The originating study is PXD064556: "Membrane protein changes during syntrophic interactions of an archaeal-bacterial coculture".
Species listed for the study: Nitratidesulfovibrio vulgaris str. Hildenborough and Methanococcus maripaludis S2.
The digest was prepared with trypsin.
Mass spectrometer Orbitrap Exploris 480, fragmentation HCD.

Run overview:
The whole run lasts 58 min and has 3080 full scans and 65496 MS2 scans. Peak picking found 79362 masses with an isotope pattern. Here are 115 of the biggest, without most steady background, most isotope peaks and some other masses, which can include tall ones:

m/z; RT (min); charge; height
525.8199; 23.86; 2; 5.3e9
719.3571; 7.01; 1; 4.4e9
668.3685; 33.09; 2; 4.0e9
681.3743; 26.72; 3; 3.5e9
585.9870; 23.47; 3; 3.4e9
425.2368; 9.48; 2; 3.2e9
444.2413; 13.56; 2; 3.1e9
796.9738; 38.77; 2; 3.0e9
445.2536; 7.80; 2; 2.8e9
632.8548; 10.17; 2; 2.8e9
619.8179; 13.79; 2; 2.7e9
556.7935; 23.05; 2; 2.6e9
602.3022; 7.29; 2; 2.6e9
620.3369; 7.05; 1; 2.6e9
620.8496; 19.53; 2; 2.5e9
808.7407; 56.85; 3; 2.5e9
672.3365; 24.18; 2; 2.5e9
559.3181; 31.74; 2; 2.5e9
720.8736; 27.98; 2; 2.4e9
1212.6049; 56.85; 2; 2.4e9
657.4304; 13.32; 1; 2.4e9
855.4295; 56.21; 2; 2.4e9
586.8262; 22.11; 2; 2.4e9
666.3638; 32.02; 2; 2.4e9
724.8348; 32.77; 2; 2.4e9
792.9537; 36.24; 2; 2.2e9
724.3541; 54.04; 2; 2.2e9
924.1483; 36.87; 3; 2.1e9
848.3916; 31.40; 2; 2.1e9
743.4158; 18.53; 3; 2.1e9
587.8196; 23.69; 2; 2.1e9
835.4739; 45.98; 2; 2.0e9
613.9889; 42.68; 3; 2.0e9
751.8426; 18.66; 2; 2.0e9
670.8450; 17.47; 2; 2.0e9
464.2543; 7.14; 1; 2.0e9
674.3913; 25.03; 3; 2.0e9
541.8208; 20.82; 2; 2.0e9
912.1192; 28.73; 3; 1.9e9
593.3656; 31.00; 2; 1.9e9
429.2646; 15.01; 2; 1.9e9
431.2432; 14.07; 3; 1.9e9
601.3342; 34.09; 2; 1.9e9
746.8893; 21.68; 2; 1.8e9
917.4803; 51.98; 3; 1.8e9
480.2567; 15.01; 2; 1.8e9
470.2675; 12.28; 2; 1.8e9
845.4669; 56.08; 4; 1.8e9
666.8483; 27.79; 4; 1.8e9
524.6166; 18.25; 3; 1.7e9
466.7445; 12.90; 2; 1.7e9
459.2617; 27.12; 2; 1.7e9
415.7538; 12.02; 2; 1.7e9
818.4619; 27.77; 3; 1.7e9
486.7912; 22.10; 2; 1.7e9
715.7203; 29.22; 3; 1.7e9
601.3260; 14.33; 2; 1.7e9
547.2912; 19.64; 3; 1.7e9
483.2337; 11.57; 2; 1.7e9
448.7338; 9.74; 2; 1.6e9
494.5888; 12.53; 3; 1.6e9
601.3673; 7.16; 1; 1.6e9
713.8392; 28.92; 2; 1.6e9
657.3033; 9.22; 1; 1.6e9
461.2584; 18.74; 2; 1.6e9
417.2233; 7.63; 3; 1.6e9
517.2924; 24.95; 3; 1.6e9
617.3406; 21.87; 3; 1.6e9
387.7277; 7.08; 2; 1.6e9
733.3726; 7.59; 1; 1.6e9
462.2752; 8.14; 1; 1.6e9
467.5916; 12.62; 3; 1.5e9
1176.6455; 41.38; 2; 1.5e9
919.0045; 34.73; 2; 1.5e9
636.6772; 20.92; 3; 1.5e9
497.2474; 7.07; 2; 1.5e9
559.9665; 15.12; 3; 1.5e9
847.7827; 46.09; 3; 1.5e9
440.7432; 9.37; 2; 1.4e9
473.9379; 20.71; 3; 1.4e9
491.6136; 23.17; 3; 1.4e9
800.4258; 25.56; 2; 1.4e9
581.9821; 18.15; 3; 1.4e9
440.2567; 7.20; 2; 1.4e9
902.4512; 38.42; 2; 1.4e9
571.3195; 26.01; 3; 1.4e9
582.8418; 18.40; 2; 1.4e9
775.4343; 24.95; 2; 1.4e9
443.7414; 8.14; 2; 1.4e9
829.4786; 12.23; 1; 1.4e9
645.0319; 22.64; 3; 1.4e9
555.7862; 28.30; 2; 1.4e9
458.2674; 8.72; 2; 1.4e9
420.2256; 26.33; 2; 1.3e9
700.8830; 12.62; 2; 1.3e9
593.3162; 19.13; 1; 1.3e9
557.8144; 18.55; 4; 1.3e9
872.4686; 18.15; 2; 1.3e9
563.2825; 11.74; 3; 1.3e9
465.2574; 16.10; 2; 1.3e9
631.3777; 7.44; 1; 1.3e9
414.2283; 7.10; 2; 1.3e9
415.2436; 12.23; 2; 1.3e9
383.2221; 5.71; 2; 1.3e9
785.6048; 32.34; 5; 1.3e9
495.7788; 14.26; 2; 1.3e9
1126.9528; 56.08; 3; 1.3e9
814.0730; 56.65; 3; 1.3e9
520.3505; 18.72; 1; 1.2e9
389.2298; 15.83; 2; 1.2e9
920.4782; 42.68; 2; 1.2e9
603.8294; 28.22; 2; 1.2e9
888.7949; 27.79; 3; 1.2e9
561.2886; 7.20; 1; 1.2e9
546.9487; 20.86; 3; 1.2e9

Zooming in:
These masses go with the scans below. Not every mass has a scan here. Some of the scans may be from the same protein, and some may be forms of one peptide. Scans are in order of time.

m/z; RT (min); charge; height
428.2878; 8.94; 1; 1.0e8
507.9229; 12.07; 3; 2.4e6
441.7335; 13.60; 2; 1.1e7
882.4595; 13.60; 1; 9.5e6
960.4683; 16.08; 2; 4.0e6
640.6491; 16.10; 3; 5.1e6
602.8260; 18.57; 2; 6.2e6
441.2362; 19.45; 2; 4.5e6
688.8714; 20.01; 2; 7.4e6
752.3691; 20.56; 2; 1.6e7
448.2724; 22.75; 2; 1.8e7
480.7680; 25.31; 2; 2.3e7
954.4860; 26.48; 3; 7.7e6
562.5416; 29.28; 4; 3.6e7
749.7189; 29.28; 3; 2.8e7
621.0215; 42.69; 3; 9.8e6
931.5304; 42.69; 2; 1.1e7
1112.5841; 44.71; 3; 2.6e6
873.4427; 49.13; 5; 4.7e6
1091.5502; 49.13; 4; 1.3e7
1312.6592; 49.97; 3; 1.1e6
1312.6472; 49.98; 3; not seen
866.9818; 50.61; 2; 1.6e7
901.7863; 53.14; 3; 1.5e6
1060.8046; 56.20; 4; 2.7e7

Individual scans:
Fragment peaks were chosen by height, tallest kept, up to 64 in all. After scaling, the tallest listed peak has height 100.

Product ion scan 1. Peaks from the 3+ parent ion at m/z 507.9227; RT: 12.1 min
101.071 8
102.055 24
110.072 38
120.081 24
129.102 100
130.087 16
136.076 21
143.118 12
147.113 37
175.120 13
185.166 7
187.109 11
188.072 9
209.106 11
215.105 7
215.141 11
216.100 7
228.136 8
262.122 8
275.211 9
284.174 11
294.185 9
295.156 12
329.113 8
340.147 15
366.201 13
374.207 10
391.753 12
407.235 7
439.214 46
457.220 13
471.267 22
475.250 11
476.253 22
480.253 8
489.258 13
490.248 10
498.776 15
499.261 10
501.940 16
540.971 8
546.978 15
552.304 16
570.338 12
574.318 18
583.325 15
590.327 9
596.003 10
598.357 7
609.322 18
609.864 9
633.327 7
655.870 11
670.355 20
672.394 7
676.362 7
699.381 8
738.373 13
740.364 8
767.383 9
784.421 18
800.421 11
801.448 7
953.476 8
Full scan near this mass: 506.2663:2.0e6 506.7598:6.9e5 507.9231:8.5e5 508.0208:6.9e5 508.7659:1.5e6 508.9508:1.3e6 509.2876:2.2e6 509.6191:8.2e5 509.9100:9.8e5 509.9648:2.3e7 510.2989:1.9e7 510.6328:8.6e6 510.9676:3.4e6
Fragment matches:
  129.102 y1-H2O
  439.214 b4
  110.072 immonium H
  147.113 y1
  102.055 immonium E
  670.355 y6
  609.322 b6
  130.087 y1-NH3
  552.304 b5
  583.325 y5
  340.147 b3
  738.373 b7
  457.220 y8++
  209.106 b2
  284.174 y2
  767.383 y7-NH3
Leading candidate: HAMVLGENSGEIHK (99%)

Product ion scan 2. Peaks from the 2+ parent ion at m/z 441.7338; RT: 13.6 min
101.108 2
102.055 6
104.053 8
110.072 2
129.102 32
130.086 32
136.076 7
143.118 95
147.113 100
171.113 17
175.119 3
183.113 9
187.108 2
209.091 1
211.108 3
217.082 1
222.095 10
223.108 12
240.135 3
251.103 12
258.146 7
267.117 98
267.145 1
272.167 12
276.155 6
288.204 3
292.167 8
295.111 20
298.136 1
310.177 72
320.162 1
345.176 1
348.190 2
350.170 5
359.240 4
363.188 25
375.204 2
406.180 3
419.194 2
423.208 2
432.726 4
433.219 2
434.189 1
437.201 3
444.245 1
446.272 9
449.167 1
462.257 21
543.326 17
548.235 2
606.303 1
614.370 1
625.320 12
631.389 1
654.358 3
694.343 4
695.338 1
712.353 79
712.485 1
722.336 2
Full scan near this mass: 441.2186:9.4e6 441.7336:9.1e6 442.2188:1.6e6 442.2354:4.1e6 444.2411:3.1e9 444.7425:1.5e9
Fragment matches:
  147.113 y1
  143.118 a2
  712.353 y6
  129.102 y1-H2O
  130.086 y1-NH3
  363.188 y3
  462.257 y4
  171.113 b2
  251.103 int(SY)
  223.108 int(SY-CO)
  625.320 y5
  136.076 immonium Y
  258.146 b3
  102.055 immonium E
  276.155 y2
  350.170 int(SYV)
  694.343 y6-H2O
  432.726 precursor-H2O++
  240.135 b3-H2O
  437.201 int(SYVS)
  101.108 immonium K
  187.108 int(VS)
  433.219 precursor-NH3++
  345.176 y3-H2O
  444.245 y4-H2O
  217.082 int(SE)
Leading candidate: GISYVSEK (99%)

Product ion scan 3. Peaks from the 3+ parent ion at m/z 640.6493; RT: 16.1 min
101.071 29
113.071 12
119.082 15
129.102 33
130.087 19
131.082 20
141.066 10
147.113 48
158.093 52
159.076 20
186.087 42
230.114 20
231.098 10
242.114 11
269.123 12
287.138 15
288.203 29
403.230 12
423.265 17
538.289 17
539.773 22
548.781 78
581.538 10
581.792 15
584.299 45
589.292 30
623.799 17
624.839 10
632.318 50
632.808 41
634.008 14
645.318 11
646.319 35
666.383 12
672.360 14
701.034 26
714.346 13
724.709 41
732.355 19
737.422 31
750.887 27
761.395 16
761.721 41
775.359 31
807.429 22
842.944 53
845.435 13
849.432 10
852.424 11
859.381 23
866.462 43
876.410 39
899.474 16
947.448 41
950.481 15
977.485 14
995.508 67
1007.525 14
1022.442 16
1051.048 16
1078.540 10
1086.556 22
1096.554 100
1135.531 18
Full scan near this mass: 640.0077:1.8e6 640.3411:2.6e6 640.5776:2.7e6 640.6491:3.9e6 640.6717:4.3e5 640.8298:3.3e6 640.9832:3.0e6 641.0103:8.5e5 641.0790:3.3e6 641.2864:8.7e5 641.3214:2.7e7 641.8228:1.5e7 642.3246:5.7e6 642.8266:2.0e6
Fragment matches:
  158.093 y1-NH3
  947.448 y8
  876.410 y7
  646.319 y5
  775.359 y6
  101.071 immonium Q
  288.203 y2
  859.381 y7-NH3
  732.355 b7
  845.435 b8
  714.346 b7-H2O
  403.230 y3
  645.318 b6
Leading candidate: SNSKEVSLQATENEDIR (99%)
Probably co-isolated: NATEEAKDYLK (2+, m/z 641.32): y1 147.113, b2 186.087, b3 287.138, y4 538.289, y5 666.383, y6 737.422, y7 866.462, y8 995.508, b9 1022.442, y9 1096.554, b10 1135.531

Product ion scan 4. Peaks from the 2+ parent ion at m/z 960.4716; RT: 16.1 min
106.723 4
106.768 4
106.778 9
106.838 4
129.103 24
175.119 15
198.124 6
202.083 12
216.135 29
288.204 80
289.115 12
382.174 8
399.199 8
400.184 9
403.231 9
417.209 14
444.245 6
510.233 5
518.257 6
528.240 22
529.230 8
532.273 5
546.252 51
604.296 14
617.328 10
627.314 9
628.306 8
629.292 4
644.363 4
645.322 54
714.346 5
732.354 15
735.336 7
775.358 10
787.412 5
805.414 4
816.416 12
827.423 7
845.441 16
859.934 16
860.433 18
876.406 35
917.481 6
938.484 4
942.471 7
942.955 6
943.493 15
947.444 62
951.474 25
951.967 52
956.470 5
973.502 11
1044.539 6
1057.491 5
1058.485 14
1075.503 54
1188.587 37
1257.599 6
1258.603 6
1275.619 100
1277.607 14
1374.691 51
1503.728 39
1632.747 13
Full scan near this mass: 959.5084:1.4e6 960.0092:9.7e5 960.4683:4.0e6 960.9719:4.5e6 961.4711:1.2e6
The same neutral mass as scan 3, in a different charge state and at about the same time. Shared peaks include that scan's b6, b7, b8, y2, y3, y6, y7 and y8.
Fragment matches:
  1275.619 y11
  288.204 y2
  947.444 y8
  645.322 b6
  1075.503 y9
  546.252 b5
  1374.691 y12
  1503.728 y13
  1188.587 y10
  876.406 y7
  216.135 int(SK)
  951.474 precursor-H2O++
  528.240 b5-H2O
  860.433 y15++ isotope
  859.934 y15++
  845.441 b8
  732.354 b7
  175.119 y1
  1058.485 y9-NH3
  417.209 b4
  1632.747 b15
  202.083 b2
  816.416 y14++
  289.115 b3
  973.502 b9
  617.328 a6
  775.358 y6
  400.184 b4-NH3
  403.231 y3
  627.314 b6-H2O
  529.230 b5-NH3
  399.199 b4-H2O
  827.423 b8-H2O
  1258.603 y11-NH3
  1044.539 b10
  198.124 int(SK-H2O)
  518.257 a5
  444.245 int(SKEV)
  1257.599 b12-NH3
  956.470 b9-NH3
  1057.491 y9-H2O
  532.273 y4
  714.346 b7-H2O
  629.292 y5-NH3
Leading candidate: SNSKEVSLQATENEDIR (99%)

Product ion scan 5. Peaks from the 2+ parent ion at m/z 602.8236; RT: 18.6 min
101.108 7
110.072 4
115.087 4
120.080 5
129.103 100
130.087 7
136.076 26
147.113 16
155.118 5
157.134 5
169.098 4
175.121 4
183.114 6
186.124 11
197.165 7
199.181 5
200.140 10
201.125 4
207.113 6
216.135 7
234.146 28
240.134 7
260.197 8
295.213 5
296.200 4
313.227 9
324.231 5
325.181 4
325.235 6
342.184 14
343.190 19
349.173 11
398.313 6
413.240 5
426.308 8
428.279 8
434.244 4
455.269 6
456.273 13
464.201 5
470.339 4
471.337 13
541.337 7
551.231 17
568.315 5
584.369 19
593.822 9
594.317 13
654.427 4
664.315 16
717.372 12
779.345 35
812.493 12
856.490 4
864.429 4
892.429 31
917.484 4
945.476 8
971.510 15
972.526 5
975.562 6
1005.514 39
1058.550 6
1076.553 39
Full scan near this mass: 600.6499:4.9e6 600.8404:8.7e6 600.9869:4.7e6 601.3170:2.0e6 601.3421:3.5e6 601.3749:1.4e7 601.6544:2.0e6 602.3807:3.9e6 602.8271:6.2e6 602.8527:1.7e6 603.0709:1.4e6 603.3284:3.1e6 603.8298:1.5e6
Fragment matches:
  129.103 y1-H2O
  1076.553 y10
  1005.514 y9
  779.345 y7
  892.429 y8
  234.146 y2
  551.231 y5
  147.113 y1
  664.315 y6
  971.510 b9
  594.317 precursor-NH3++
  349.173 y3
  200.140 b2
  313.227 b3
  593.822 precursor-H2O++
  426.308 b4
  216.135 y2-H2O
  130.087 y1-NH3
  101.108 a1
  541.337 b5
  1058.550 b10
  398.313 a4
  183.114 b2-NH3
  295.213 b3-H2O
  464.201 y4
  413.240 int(ALID)
  654.427 b6
  856.490 b8
  296.200 b3-NH3
  201.125 int(IS)
Leading candidate: KALIDISDDSK (90%)

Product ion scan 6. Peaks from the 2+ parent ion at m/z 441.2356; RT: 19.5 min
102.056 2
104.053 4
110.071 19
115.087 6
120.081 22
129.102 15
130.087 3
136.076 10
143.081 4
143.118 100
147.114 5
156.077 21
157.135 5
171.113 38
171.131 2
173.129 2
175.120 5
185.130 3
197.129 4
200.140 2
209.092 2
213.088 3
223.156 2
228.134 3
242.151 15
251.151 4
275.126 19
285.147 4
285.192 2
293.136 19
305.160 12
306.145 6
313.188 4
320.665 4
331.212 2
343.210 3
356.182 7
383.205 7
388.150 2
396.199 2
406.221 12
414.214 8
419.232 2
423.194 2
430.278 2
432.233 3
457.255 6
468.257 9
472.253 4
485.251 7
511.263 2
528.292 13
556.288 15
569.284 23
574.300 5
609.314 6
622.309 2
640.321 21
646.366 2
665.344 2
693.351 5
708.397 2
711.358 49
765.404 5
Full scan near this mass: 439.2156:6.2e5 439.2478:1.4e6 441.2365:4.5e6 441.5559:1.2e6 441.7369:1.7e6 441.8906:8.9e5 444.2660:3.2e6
Fragment matches:
  143.118 a2
  711.358 y6
  171.113 b2
  569.284 y4
  640.321 y5
  156.077 y1
  275.126 y2-H2O
  110.071 immonium H
  293.136 y2
  242.151 b3
  406.221 y3
  136.076 immonium Y
  414.214 int(YLH)
  356.182 y6++
  485.251 int(AYLH)
  115.087 int(AA-CO)
  306.145 int(AAY)
  157.135 int(IA-CO)
  143.081 int(AA)
  320.665 y5++
  285.147 y4++
  251.151 int(LH)
  313.188 b4
  432.233 precursor-H2O++
  185.130 int(IA)
  223.156 int(LH-CO)
  419.232 int(IAAY)
  285.192 a4
Leading candidate: GIAAYLHH (60%) / GIAAYIHH (35%)

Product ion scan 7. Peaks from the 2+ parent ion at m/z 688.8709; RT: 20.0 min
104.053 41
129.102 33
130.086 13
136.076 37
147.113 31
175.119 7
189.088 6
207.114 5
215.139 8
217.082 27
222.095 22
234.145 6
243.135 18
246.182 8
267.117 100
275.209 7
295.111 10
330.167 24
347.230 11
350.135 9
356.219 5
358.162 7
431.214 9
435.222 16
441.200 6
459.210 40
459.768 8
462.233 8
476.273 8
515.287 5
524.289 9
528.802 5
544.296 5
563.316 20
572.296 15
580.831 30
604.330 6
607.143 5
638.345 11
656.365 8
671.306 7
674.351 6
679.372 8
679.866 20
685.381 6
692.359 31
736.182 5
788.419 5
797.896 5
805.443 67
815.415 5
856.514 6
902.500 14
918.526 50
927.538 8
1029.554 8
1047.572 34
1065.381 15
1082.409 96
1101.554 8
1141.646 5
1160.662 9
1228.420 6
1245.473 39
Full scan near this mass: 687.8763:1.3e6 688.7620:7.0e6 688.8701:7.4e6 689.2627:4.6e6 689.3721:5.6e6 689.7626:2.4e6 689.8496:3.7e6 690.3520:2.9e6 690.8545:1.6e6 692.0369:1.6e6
Fragment matches:
  805.443 y7
  918.526 y8
  459.210 b4
  1047.572 y9
  129.102 y1-H2O
  692.359 y6
  147.113 y1
  580.831 y10++
  217.082 b2
  330.167 b3
  563.316 y5
  679.866 precursor-H2O++
  243.135 int(LE)
  435.222 y4
  572.296 b5
  130.086 y1-NH3
  638.345 y11++
  1160.662 y10
  431.214 a4
  524.289 y9++
  459.768 y8++
  215.139 int(LE-CO)
  1029.554 b9
  358.162 int(DLE)
  189.088 a2
  441.200 b4-H2O
  685.381 b6
  674.351 y6-H2O
  234.145 y2
  788.419 y7-NH3
  515.287 y9-H2O++
  356.219 int(LEI)
  544.296 a5
Leading candidate: TDLEILEKSNSK (50%) / TDLELLEKSNSK (50%)

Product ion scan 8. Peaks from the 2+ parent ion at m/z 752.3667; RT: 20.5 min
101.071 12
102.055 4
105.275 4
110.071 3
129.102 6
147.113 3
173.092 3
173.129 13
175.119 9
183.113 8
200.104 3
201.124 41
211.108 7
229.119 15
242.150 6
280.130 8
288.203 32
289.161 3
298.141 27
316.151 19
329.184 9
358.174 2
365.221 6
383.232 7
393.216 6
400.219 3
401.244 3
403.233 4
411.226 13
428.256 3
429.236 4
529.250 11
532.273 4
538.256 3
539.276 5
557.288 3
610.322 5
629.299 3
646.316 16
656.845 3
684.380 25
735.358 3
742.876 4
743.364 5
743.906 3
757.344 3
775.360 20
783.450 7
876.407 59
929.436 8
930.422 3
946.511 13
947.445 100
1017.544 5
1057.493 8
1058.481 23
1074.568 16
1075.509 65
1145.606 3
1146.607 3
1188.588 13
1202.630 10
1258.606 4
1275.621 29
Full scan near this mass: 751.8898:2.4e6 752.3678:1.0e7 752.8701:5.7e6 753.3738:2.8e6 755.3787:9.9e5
Relative to scan 3, the neutral mass is about 416.21 Da lighter. The peaks in common include that scan's y2, y3, y5, y6, y7 and y8. Moved by the same mass: scan 3's b7 to 316.151 (b3 here), b8 to 429.236 (b4 here).
Fragment matches:
  947.445 y8
  1075.509 y9
  876.407 y7
  201.124 a2
  288.203 y2
  1275.621 y11
  298.141 b3-H2O
  1058.481 y9-NH3
  775.360 y6
  316.151 b3
  646.316 y5
  229.119 b2
  411.226 b4-H2O
  1188.588 y10
  101.071 immonium Q
  529.250 y9-H2O++
  175.119 y1
  329.184 int(SLQ)
  929.436 y8-H2O
  1057.493 y9-H2O
  211.108 b2-H2O
  242.150 int(LQ)
  743.364 precursor-H2O++
  610.322 b6-H2O
  403.233 y3
  532.273 y4
  102.055 a1
  429.236 b4
  200.104 int(QA)
  400.219 int(SLQA)
  173.092 int(AT)
  538.256 y9++
  557.288 b5
  930.422 y8-NH3
  757.344 y6-H2O
Leading candidate: EVSLQATENEDIR (99%)

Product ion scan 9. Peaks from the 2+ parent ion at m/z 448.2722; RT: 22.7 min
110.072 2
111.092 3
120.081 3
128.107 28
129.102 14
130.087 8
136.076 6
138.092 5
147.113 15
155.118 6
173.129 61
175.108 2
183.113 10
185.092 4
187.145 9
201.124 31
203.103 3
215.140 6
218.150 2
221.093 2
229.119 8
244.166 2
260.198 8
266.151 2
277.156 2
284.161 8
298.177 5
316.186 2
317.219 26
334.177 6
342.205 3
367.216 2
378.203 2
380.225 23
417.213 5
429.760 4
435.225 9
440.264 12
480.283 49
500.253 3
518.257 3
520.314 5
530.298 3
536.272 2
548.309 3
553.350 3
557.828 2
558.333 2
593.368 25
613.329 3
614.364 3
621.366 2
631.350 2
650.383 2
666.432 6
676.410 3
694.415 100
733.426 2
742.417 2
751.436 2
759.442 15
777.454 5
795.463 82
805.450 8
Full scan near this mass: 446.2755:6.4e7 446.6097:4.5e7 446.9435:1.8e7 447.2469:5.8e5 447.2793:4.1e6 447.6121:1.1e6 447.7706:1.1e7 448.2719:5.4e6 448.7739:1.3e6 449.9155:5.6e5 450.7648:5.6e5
Fragment matches:
  694.415 y6
  795.463 y7
  173.129 a2
  480.283 y4
  201.124 b2
  317.219 y3
  593.368 y5
  147.113 y1
  129.102 y1-H2O
  183.113 b2-H2O
  435.225 int(TLYG)
  187.145 int(TL-CO)
  130.087 y1-NH3
  284.161 b3-H2O
  260.198 y2
  215.140 int(TL)
  334.177 int(LYG)
  136.076 immonium Y
  777.454 y7-H2O
  298.177 int(TTL-H2O)
  185.092 int(TT-H2O)
  676.410 y6-H2O
  203.103 int(TT)
  221.093 int(YG)
  175.108 int(TT-CO)
  378.203 int(TLY)
  316.186 int(TTL)
  277.156 int(LY)
Leading candidate: VTTLYGLK selected as M+1 (99%)

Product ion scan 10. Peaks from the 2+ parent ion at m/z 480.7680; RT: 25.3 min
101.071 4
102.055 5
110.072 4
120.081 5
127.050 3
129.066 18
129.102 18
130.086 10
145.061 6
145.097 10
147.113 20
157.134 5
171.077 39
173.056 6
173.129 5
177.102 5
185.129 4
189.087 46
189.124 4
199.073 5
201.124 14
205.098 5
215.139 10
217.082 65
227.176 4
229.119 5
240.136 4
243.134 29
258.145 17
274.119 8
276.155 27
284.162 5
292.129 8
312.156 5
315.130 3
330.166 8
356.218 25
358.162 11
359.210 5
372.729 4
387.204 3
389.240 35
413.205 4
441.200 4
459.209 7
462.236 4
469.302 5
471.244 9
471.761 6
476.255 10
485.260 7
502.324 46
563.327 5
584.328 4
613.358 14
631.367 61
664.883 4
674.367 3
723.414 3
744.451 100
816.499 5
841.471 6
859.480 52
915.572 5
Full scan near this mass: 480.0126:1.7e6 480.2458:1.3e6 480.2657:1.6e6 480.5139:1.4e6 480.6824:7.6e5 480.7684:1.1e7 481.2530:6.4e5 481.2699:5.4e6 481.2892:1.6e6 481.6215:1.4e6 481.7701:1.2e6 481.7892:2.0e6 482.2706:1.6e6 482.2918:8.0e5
Fragment matches:
  744.451 y6
  217.082 b2
  631.367 y5
  859.480 y7
  502.324 y4
  189.087 a2
  389.240 y3
  243.134 int(LE)
  276.155 y2
  356.218 int(LEI)
  147.113 y1
  129.102 y1-H2O
  258.145 y2-H2O
  613.358 y5-H2O
  201.124 int(DL-CO)
  358.162 int(DLE)
  130.086 y1-NH3
  215.139 int(LE-CO)
  471.244 int(DLEI)
  330.166 b3
  459.209 b4
  485.260 int(EILE)
  841.471 y7-H2O
  471.761 precursor-H2O++
  312.156 b3-H2O
  229.119 int(DL)
  469.302 int(LEIL)
  102.055 immonium E
  199.073 b2-H2O
  227.176 int(IL)
  441.200 b4-H2O
  372.729 y6++
Leading candidate: TDLEILEK (50%) / TDLELLEK (50%)

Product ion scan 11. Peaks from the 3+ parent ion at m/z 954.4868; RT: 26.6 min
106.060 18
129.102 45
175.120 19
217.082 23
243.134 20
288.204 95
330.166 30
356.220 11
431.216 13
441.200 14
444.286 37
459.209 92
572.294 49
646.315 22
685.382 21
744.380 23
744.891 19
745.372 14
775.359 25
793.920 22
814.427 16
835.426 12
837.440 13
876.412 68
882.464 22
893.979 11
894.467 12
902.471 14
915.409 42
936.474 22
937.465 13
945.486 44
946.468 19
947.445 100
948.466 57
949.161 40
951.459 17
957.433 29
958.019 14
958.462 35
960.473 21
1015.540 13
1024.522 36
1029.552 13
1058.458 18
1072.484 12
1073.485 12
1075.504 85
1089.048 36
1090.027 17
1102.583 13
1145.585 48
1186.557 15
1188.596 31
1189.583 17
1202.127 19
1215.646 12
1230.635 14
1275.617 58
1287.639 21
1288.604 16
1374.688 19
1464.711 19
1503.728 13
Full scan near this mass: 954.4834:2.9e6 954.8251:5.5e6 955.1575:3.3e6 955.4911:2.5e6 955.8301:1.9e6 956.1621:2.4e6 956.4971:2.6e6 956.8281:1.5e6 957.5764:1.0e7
Fragment matches:
  947.445 y8
  288.204 y2
  459.209 b4
  1075.504 y9
  876.412 y7
  1275.617 y11
  948.466 precursor-H2O+++
  572.294 b5
  1145.585 y20++
  1024.522 y18++
  1089.048 y19++
  1188.596 y10
  330.166 b3
  775.359 y6
  744.380 b13++
  217.082 b2
  646.315 y5
  793.920 b14++
  882.464 y23+++
  685.382 b6
  1287.639 b23++
  960.473 y17++
  243.134 int(LE)
  1202.127 y21++
  1374.688 y12
  175.120 y1
  951.459 y17-H2O++
  814.427 b7
  1230.635 b11
  958.019 b17++
  441.200 b4-H2O
  1503.728 y13
  837.440 b15++
  431.216 a4
  1029.552 b9
  893.979 b16++
  356.220 int(LEI)
Leading candidate: TDLEILEKSNSKEVSLQATENEDIR (50%) / TDLELLEKSNSKEVSLQATENEDIR (50%)

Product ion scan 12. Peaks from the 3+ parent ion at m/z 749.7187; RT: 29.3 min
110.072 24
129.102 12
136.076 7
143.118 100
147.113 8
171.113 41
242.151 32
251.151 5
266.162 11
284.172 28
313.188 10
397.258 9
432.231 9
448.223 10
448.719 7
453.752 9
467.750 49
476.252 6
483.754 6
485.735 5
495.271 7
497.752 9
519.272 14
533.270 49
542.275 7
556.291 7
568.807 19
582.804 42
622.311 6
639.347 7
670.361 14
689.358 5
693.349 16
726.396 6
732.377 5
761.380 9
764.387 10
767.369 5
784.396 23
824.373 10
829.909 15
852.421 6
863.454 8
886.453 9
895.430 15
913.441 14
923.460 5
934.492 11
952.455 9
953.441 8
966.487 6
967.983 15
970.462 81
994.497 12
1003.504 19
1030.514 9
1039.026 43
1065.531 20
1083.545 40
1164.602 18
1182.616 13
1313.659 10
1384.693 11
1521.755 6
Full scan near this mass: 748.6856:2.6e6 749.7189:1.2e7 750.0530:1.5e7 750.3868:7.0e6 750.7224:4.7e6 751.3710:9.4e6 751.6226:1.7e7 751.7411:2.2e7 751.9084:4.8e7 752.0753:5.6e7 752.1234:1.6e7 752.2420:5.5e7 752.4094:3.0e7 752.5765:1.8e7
Against scan 1, the neutral mass is about 725.39 Da heavier. Recurring here: that scan's y1 and y2. Moved by the same mass: scan 1's b2 to 934.492 (b9 here), b3 to 1065.531 (b10 here), b4 to 1164.602 (b11 here).
Fragment matches:
  143.118 a2
  970.462 y9
  533.270 b10++
  467.750 b9++
  1039.026 y19++
  582.804 b11++
  171.113 b2
  1083.545 y10
  242.151 b3
  284.172 y2
  110.072 immonium H
  784.396 y7
  1065.531 b10
  1003.504 y18++
  1164.602 b11
  967.983 y17++
  895.430 y8-H2O
  829.909 y15++
  913.441 y8
  1182.616 y11
  129.102 y1-H2O
  994.497 y18-H2O++
  266.162 y2-H2O
  1384.693 y13
  934.492 b9
  448.223 y8-H2O++
  313.188 b4
  1313.659 y12
  761.380 y14++
  397.258 y3
  952.455 y9-H2O
  432.231 b8++
  1030.514 y19-NH3++
  886.453 y16++
  863.454 b8
  953.441 y9-NH3
  147.113 y1
  542.275 y10++
  136.076 immonium Y
  639.347 b12++
  1521.755 y14
  726.396 b7
  476.252 b5
  852.421 b17-H2O++
  251.151 int(LH)
  732.377 b14++
  767.369 y7-NH3
  485.735 y9++
Leading candidate: GIAAYLHHAMVLGENSGEIHK (99%)

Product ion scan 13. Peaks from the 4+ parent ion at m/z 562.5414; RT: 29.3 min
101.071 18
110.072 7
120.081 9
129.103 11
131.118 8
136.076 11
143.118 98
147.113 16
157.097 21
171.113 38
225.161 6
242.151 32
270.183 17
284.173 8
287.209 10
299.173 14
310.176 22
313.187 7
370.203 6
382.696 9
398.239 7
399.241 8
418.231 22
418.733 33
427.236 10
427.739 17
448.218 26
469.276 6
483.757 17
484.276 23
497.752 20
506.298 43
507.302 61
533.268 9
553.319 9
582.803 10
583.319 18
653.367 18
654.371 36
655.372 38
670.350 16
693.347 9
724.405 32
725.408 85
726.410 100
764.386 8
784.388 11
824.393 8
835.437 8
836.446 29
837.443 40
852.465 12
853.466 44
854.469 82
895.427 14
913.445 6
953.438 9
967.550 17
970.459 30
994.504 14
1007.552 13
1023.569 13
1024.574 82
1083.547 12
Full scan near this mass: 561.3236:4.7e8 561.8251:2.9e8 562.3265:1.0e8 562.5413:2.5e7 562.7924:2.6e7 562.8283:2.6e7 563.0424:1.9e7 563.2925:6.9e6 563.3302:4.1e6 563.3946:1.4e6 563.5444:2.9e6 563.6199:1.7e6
The same neutral mass as scan 12, at another charge and at about the same time. Shared peaks include scan 12's b10++, b11++, y1, y2, y7, y8, y9 and y10.
Fragment matches:
  143.118 a2
  171.113 b2
  242.151 b3
  970.459 y9
  448.218 y8-H2O++
  583.319 y5
  670.350 y6
  147.113 y1
  895.427 y8-H2O
  994.504 y18-H2O++
  1083.547 y10
  129.103 y1-H2O
  784.388 y7
  136.076 immonium Y
  582.803 b11++
  953.438 y9-NH3
  533.268 b10++
  284.173 y2
  824.393 b16-NH3++
  110.072 immonium H
  313.187 b4
  913.445 y8
Leading candidate: GIAAYLHHAMVLGENSGEIHK (99%)
Probably co-isolated: VGLQAFPVYK (2+, m/z 561.32): b2 157.097, b3 270.183, y2 310.176, b4 398.239, b5 469.276, y4 506.298, y5 653.367, y6 724.405, y7 852.465

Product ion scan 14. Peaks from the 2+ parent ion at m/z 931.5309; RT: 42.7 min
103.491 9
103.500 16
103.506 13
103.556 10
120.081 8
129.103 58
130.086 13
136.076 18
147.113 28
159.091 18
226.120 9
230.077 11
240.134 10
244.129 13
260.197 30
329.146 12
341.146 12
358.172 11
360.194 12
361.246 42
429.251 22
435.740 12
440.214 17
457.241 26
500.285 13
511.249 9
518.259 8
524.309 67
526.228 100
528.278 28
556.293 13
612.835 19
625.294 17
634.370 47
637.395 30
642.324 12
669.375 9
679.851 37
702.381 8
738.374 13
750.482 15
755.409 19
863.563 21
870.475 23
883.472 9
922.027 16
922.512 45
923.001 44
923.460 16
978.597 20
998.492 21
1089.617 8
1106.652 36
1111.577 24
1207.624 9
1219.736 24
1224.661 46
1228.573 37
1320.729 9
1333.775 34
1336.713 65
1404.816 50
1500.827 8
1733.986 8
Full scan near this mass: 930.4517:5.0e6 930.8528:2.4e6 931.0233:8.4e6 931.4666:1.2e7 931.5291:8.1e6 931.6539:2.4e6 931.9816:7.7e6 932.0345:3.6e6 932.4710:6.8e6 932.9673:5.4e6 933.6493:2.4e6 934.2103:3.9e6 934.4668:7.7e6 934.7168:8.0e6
Fragment matches:
  524.309 y4
  129.103 y1-H2O
  1404.816 y12
  1224.661 b11
  922.512 precursor-NH3++
  361.246 y3
  1106.652 y9
  1333.775 y11
  637.395 y5
  260.197 y2
  147.113 y1
  528.278 b5
  457.241 b4
  1219.736 y10
  1111.577 b10
  998.492 b9
  863.563 y7
  978.597 y8
  755.409 b7
  612.835 b11++
  136.076 immonium Y
  625.294 b6-NH3
  440.214 b4-NH3
  922.027 precursor-H2O++
  750.482 y6
  130.086 y1-NH3
  556.293 b10++
  244.129 b2
  738.374 b7-NH3
  500.285 a5
  341.146 b3-NH3
  329.146 int(DNV)
  642.324 b6
  358.172 b3
  230.077 int(DN)
  1207.624 b11-NH3
  669.375 b12++
  511.249 b5-NH3
  883.472 b8
  226.120 b2-H2O
  1320.729 b12-NH3
  1089.617 y9-NH3
  1500.827 b13
Leading candidate: KDNVANLQDLLIYTLK selected as M+1 (90%)

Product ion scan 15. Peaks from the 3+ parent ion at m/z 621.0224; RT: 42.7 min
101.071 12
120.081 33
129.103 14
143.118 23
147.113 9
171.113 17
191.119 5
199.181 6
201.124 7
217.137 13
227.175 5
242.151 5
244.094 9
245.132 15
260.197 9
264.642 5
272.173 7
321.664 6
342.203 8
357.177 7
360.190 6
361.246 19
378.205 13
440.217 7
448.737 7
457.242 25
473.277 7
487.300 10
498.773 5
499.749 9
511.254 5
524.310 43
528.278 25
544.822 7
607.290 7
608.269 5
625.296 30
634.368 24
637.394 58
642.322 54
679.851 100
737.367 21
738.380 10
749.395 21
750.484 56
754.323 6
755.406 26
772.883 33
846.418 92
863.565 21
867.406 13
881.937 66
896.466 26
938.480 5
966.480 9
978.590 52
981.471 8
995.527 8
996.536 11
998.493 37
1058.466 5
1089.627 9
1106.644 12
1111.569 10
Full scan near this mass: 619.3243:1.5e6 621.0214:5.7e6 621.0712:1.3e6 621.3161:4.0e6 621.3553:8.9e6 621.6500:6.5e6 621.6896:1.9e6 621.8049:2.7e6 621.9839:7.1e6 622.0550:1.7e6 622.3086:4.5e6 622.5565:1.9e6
Fragment matches:
  637.394 y5
  750.484 y6
  642.322 b6
  978.590 y8
  524.310 y4
  998.493 b9
  625.296 b6-NH3
  755.406 b7
  457.242 b4
  528.278 b5
  143.118 int(VA-CO)
  863.565 y7
  361.246 y3
  171.113 int(VA)
  129.103 y1-H2O
  378.205 b7++
  101.071 immonium Q
  1106.644 y9
  1111.569 b10
  738.380 b7-NH3
  1089.627 y9-NH3
  147.113 y1
  244.094 int(QD)
  260.197 y2
  499.749 b9++
  342.203 int(DLL)
  981.471 b9-NH3
  357.177 int(LQD)
  544.822 y9-H2O++
  440.217 b4-NH3
  199.181 int(LL-CO)
  321.664 b6++
  242.151 int(LQ)
  227.175 int(LL)
  264.642 b5++
  511.254 b5-NH3
Leading candidate: KDNVANLQDLLIYTLK (99%)

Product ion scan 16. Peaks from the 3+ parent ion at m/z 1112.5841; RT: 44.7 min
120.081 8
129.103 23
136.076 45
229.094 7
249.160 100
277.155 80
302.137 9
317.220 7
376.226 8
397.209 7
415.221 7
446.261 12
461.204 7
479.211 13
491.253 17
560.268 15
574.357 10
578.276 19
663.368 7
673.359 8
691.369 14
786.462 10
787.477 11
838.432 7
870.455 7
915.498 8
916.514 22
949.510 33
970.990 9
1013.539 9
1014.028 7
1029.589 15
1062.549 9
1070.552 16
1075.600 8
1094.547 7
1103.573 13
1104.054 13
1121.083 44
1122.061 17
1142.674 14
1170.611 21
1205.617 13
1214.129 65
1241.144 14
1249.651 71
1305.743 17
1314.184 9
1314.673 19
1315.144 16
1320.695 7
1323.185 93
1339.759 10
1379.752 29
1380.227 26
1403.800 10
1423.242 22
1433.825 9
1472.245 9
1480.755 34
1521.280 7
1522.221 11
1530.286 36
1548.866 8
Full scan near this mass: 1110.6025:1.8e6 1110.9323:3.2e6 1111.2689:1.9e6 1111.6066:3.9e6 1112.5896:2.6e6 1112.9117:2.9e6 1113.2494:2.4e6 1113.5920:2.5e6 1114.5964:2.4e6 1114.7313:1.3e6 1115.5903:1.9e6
Fragment matches:
  249.160 a2
  1323.185 y23++
  277.155 b2
  1249.651 y22++
  1214.129 y21++
  136.076 immonium Y
  1121.083 y19++
  1530.286 y27++
  1480.755 y26++
  129.103 y1-H2O
  1423.242 y25++
  916.514 y8
  1170.611 y20++
  1314.673 y23-NH3++
  578.276 b5
  491.253 b4
  1305.743 y11
  1070.552 y18++
  560.268 b5-H2O
  1029.589 y9
  1142.674 y10
  691.369 b6
  1241.144 y22-NH3++
  1205.617 y21-NH3++
  446.261 y4
  787.477 y7
  574.357 y5
  1314.184 y23-H2O++
  1433.825 y12
  1013.539 y17++
  302.137 int(VDS)
  1472.245 y26-NH3++
  376.226 b3
  673.359 b6-H2O
  120.081 immonium F
  1548.866 y13
  1521.280 y27-H2O++
  317.220 y3
  838.432 b7
  663.368 a6
  415.221 int(IVDS)
Leading candidate: YIVDSLFASVTNTNFDDKYLIENVKEGLK (99%)

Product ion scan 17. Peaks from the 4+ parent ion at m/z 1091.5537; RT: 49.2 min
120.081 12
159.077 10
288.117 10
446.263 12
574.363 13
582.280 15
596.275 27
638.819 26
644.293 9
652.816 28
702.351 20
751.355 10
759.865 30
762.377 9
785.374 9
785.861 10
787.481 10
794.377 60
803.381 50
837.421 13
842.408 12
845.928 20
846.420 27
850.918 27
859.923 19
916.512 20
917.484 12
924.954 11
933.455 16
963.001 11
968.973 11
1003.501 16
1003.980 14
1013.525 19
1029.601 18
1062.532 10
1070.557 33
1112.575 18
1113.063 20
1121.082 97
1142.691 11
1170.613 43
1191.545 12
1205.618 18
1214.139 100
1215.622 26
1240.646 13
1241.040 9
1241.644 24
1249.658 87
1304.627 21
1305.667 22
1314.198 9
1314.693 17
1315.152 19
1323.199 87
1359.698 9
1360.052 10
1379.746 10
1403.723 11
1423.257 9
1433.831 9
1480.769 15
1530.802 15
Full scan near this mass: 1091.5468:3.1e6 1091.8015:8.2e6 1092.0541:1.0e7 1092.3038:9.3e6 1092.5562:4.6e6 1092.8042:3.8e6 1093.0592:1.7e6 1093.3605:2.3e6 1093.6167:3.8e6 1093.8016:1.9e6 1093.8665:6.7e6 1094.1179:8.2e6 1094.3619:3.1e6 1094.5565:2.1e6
Against scan 16, the neutral mass is about 1027.46 Da heavier. Shared peaks include that scan's y18++, y19++, y20++, y21++, y22++, y23++, y25++ and y26++. Shifted by that mass: scan 16's b2 to 1304.627 (b12 here).
Fragment matches:
  1214.139 y21++
  1121.082 y19++
  1249.658 y22++
  1323.199 y23++
  794.377 b15-H2O++
  803.381 b15++
  1170.613 y20++
  1070.557 y18++
  759.865 b14++
  652.816 b12++
  596.275 b11++
  850.918 b16-H2O++
  1304.627 b12
  916.512 y8
  702.351 b13++
  859.923 b16++
  1013.525 y17++
  1112.575 y29+++
  1205.618 y21-NH3++
  1029.601 y9
  1003.501 b19-H2O++
  933.455 b17++
  1480.769 y26++
  1003.980 b19-NH3++
  574.363 y5
  1240.646 y32+++
  120.081 immonium F
  1191.545 b11
  446.263 y4
  1142.691 y10
  924.954 b17-NH3++
  968.973 b18++
  963.001 y16++
  787.481 y7
  288.117 b3
  159.077 b2
  751.355 b14-NH3++
  1433.831 y12
  644.293 b12-NH3++
  1423.257 y25++
Leading candidate: TGENNGAIDRYIVDSLFASVTNTNFDDKYLIENVKEGLK (99%)

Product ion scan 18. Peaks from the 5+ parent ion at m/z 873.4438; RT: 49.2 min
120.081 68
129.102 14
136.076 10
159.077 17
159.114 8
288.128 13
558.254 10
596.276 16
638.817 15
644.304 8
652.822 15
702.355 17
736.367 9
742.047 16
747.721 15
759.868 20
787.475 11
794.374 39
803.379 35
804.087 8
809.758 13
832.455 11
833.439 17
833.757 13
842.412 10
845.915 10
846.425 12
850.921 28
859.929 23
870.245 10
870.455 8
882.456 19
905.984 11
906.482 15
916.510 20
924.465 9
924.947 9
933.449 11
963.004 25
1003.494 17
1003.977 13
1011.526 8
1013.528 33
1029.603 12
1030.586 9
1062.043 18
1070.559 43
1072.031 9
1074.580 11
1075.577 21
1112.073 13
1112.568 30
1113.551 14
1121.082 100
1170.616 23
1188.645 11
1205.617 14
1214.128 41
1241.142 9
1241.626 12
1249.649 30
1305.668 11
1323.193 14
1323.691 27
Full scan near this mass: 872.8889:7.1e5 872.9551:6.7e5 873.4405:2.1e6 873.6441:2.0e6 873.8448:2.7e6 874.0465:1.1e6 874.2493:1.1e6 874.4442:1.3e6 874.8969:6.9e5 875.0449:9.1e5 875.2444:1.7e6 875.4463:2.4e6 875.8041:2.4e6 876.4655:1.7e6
The same neutral mass as scan 17, at another charge and at about the same time. Recurring here: that scan's y16++, y17++, y18++, y19++, y20++, y21++, y22++ and y23++.
Fragment matches:
  1121.082 y19++
  120.081 immonium F
  1070.559 y18++
  1214.128 y21++
  794.374 b15-H2O++
  803.379 b15++
  1013.528 y17++
  1249.649 y22++
  1112.568 b21++
  850.921 b16-H2O++
  1323.691 y23++ isotope
  963.004 y16++
  859.929 b16++
  1170.616 y20++
  916.510 y8
  759.868 b14++
  882.456 y23+++
  1062.043 b20++
  1003.494 b19-H2O++
  702.355 b13++
  833.439 y22+++
  159.077 b2
  596.276 b11++
  747.721 y19+++
  652.822 b12++
  906.482 y15++ isotope
  1323.193 y23++
  129.102 y1-H2O
  1205.617 y21-NH3++
  1112.073 y19-H2O++
  1003.977 b19-NH3++
  809.758 y21+++
  1029.603 y9
  832.455 y14++
  905.984 y15++
  933.449 b17++
  787.475 y7
  136.076 immonium Y
  924.465 b17-H2O++
  924.947 b17-NH3++
  1241.142 y22-NH3++
  159.114 y3++
  644.304 b12-NH3++
Leading candidate: TGENNGAIDRYIVDSLFASVTNTNFDDKYLIENVKEGLK (99%)

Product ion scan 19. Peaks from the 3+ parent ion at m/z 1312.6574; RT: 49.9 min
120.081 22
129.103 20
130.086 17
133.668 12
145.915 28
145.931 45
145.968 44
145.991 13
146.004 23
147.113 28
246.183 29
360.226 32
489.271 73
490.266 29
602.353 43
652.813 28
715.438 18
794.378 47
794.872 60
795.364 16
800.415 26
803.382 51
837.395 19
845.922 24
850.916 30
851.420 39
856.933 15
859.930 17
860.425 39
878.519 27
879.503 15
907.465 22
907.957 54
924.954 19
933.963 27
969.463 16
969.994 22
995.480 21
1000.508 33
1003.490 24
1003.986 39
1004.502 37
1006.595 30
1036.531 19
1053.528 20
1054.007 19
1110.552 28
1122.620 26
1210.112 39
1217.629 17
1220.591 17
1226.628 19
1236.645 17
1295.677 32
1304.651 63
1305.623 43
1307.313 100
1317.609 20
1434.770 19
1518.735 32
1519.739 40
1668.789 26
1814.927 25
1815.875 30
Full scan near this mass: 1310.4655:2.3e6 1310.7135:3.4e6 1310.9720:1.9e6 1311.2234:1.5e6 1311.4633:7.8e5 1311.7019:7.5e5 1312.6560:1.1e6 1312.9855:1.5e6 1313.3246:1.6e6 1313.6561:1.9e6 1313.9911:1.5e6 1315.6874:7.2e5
Compared with scan 18, this peptide measures about 427.23 Da lighter. The peaks in common include scan 18's b12++, b15++ and b16++. Moved by the same mass, divided by the ion's charge: scan 18's y8 to 489.271 (y4 here), y18++ to 856.933 (y14++ here), y19++ to 907.465 (y15++ here), y21++ to 1000.508 (y17++ here).
Fragment matches:
  489.271 y4
  1304.651 b12
  794.872 b15-NH3++
  803.382 b15++
  794.378 b15-H2O++
  602.353 y5
  1519.739 b14 isotope
  851.420 b16-NH3++
  1003.986 b19-NH3++
  1000.508 y17++
  360.226 y3
  1518.735 b14
  1006.595 y8
  850.916 b16-H2O++
  246.183 y2
  652.813 b12++
  147.113 y1
  878.519 y7
  1003.490 b19-H2O++
  120.081 immonium F
  907.465 y15++
  1053.528 b20-NH3++
  129.103 y1-H2O
  924.954 b17-NH3++
  715.438 y6
  1236.645 y10
  130.086 y1-NH3
  859.930 b16++
  856.933 y14++
Leading candidate: TGENNGAIDRYIVDSLFASVTNTNFDDKYLIENVK (90%)

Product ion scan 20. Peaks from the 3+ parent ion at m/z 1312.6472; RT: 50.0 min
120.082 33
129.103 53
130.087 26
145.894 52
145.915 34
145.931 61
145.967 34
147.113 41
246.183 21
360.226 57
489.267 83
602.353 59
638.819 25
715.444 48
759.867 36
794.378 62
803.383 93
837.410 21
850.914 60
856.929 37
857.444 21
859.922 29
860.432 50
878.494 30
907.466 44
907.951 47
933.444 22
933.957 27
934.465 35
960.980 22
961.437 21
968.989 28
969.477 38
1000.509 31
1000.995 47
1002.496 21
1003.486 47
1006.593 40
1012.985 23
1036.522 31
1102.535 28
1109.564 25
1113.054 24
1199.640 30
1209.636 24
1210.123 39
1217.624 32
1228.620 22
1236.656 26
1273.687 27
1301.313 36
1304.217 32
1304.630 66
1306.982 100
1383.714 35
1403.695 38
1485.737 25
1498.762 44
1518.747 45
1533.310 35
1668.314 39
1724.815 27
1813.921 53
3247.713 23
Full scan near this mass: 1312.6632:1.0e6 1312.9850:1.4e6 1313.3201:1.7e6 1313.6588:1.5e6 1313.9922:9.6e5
The same precursor as scan 19 and at about the same time. Recurring here: that scan's y4, y5, y6, y8, y10, y14++, y15++ and y17++.
Fragment matches:
  1306.982 precursor-NH3+++
  803.383 b15++
  489.267 y4
  1304.630 b12
  794.378 b15-H2O++
  850.914 b16-H2O++
  602.353 y5
  360.226 y3
  129.103 y1-H2O
  1813.921 y15
  860.432 b16++ isotope
  715.444 y6
  1003.486 b19-H2O++
  1518.747 b14
  907.466 y15++
  147.113 y1
  1006.593 y8
  1403.695 b13
  856.929 y14++
  759.867 b14++
  1383.714 y11
  120.082 immonium F
  1000.509 y17++
  878.494 y7
  859.922 b16++
  968.989 b18++
  130.087 y1-NH3
  1236.656 y10
  1109.564 y19++
  1209.636 y21++
  933.444 b17++
  246.183 y2
Leading candidate: TGENNGAIDRYIVDSLFASVTNTNFDDKYLIENVK (99%)

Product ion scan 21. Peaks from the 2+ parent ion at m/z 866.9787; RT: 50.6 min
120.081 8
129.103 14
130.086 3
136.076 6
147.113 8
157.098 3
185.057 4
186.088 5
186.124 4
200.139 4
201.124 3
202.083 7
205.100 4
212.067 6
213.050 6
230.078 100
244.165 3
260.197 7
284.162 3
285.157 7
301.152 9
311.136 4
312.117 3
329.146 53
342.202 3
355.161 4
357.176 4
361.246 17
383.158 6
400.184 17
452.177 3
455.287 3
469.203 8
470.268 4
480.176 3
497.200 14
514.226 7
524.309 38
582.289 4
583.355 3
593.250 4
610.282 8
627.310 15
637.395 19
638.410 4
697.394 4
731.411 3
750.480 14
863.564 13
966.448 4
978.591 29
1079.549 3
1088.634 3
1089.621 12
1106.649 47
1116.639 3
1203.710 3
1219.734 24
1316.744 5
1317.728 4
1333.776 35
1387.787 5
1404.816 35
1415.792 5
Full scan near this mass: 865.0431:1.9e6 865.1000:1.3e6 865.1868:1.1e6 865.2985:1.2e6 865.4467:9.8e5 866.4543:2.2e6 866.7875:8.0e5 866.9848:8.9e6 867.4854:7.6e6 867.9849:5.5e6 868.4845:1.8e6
Relative to scan 15, this peptide measures about 128.10 Da lighter. The peaks in common include that scan's y2, y3, y4, y5, y6, y7, y8 and y9. Moved by the same mass: that scan's b4 to 329.146 (b3 here), b5 to 400.184 (b4 here), b6 to 514.226 (b5 here), b7 to 627.310 (b6 here).
Fragment matches:
  230.078 b2
  329.146 b3
  1106.649 y9
  524.309 y4
  1333.776 y11
  1404.816 y12
  978.591 y8
  1219.734 y10
  637.395 y5
  361.246 y3
  400.184 b4
  627.310 b6
  497.200 b5-NH3
  750.480 y6
  129.103 y1-H2O
  863.564 y7
  1089.621 y9-NH3
  301.152 a3
  610.282 b6-NH3
  147.113 y1
  202.083 a2
  514.226 b5
  285.157 int(NVA)
  260.197 y2
  212.067 b2-H2O
  136.076 immonium Y
  213.050 b2-NH3
  383.158 b4-NH3
  1387.787 y12-NH3
  186.088 int(AN)
  1316.744 y11-NH3
  966.448 b9-NH3
  311.136 b3-H2O
  357.176 int(LQD)
  342.202 int(DLL)
  1079.549 b10-NH3
  1088.634 y9-H2O
  130.086 y1-NH3
  312.117 b3-NH3
  455.287 int(DLLI)
Leading candidate: DNVANLQDLLIYTLK (99%)

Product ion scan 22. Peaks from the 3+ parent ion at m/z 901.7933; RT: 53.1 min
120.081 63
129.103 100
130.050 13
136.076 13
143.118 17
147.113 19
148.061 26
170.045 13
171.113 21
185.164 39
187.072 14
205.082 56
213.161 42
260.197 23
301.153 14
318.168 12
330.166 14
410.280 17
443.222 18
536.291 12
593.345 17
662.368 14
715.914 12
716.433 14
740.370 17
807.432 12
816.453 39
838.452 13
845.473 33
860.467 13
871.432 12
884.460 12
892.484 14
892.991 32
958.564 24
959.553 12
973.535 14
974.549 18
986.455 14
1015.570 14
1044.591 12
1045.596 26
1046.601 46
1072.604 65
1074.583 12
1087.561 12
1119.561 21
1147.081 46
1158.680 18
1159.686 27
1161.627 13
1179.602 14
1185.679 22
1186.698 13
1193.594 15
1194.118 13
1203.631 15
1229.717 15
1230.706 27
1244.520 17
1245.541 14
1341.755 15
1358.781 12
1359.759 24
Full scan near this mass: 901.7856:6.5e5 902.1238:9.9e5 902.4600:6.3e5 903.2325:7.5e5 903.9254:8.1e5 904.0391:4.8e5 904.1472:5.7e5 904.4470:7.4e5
Fragment matches:
  1072.604 b10
  120.081 immonium F
  205.082 y2
  213.161 b2
  185.164 a2
  845.473 b7
  148.061 y1
  1359.759 b13
  958.564 b8
  1185.679 b11
  1119.561 b20++
  593.345 b11++
  740.370 y6
  1244.520 y10
  1341.755 b13-H2O
  716.433 b6
  187.072 y2-H2O
  1015.570 b9
  130.050 y1-H2O
  318.168 y3
  536.291 int(KM(+15.99)FL)
Leading candidate: VLIDKFELGGISSVEEDMKM(+15.99)FLGE selected as M+1 (90%)

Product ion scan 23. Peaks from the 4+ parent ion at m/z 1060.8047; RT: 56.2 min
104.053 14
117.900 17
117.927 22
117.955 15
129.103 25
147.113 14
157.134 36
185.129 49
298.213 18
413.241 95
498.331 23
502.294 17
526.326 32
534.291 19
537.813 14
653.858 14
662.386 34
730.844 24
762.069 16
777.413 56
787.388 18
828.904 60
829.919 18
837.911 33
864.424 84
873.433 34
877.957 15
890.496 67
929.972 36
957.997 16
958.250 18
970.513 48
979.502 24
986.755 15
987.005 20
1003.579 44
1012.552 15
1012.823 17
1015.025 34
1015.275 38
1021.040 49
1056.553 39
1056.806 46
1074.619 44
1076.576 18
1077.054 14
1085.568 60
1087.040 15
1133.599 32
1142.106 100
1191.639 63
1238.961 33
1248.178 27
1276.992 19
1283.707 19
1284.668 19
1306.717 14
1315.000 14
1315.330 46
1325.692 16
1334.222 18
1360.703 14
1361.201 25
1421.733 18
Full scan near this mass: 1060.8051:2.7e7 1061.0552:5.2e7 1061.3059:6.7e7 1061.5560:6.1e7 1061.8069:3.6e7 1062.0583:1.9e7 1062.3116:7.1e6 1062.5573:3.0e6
Fragment matches:
  1142.106 y21++
  413.241 b4
  864.424 b17-H2O++
  890.496 y8
  1191.639 y22++
  828.904 b16-H2O++
  1085.568 y20++
  777.413 y7
  185.129 b2
  1021.040 y19++
  970.513 y18++
  1315.330 y37+++ isotope
  1056.806 precursor-NH3++++ isotope
  1074.619 y10
  1003.579 y9
  1056.553 precursor-NH3++++
  157.134 a2
  929.972 b18++
  662.386 y6
  873.433 b17++
  1238.961 y35+++
  837.911 b16++
  526.326 b5
  1133.599 y21-NH3++
  1248.178 y23++
  129.103 y1-H2O
  1361.201 b26++ isotope
  979.502 b19++
  730.844 b14++
  498.331 a5
  534.291 y5
  1283.707 y24++
  298.213 b3
  787.388 b15++
  1334.222 y25++
  1421.733 y13
  502.294 y9++
  877.957 y16++
  147.113 y1
  1077.054 y20-NH3++
  537.813 y10++
  1306.717 y12
  104.053 immonium M
  653.858 y12++
  1315.000 y37+++
  1360.703 b26++
Leading candidate: ALIDISDDSKSADELTALVLETGKYAVDTMALLDKANTTK (99%)

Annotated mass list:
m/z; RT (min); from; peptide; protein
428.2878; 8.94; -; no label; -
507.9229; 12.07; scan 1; HAMVLGENSGEIHK; hcp
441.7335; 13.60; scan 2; GISYVSEK; hcp
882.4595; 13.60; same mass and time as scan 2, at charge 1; GISYVSEK; hcp
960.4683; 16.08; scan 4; SNSKEVSLQATENEDIR; hcp
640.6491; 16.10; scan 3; SNSKEVSLQATENEDIR; hcp
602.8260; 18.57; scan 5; KALIDISDDSK; hcp
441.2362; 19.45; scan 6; GIAAYLHH (I or L uncertain); hcp
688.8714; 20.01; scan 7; TDLEILEKSNSK (I or L uncertain); hcp
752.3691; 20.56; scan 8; EVSLQATENEDIR; hcp
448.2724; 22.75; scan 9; VTTLYGLK selected as M+1; hcp
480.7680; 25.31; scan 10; TDLEILEK (I or L uncertain); hcp
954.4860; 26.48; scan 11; TDLEILEKSNSKEVSLQATENEDIR (I or L uncertain); hcp
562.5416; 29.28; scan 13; GIAAYLHHAMVLGENSGEIHK; hcp
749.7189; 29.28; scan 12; GIAAYLHHAMVLGENSGEIHK; hcp
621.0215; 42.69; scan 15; KDNVANLQDLLIYTLK; hcp
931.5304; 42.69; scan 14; KDNVANLQDLLIYTLK selected as M+1; hcp
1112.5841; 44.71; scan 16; YIVDSLFASVTNTNFDDKYLIENVKEGLK; hcp
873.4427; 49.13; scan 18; TGENNGAIDRYIVDSLFASVTNTNFDDKYLIENVKEGLK; hcp
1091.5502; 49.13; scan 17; TGENNGAIDRYIVDSLFASVTNTNFDDKYLIENVKEGLK; hcp
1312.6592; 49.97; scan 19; TGENNGAIDRYIVDSLFASVTNTNFDDKYLIENVK; hcp
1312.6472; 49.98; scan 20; TGENNGAIDRYIVDSLFASVTNTNFDDKYLIENVK; hcp
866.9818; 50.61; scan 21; DNVANLQDLLIYTLK; hcp
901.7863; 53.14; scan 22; VLIDKFELGGISSVEEDMKM(+15.99)FLGE selected as M+1; hcp
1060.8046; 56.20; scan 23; ALIDISDDSKSADELTALVLETGKYAVDTMALLDKANTTK; hcp

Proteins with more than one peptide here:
- Scans 1, 2, 3, 4, 5, 6, 7, 8, 9, 10, 11, 12, 13, 14, 15, 16, 17, 18, 19, 20, 21, 22 and 23: 18 peptides of Hydroxylamine reductase (hcp, Q6LZA9). These scans cover residues 30-92, 118-142, 146-174, 178-218 and 523-546 of its 546 residues.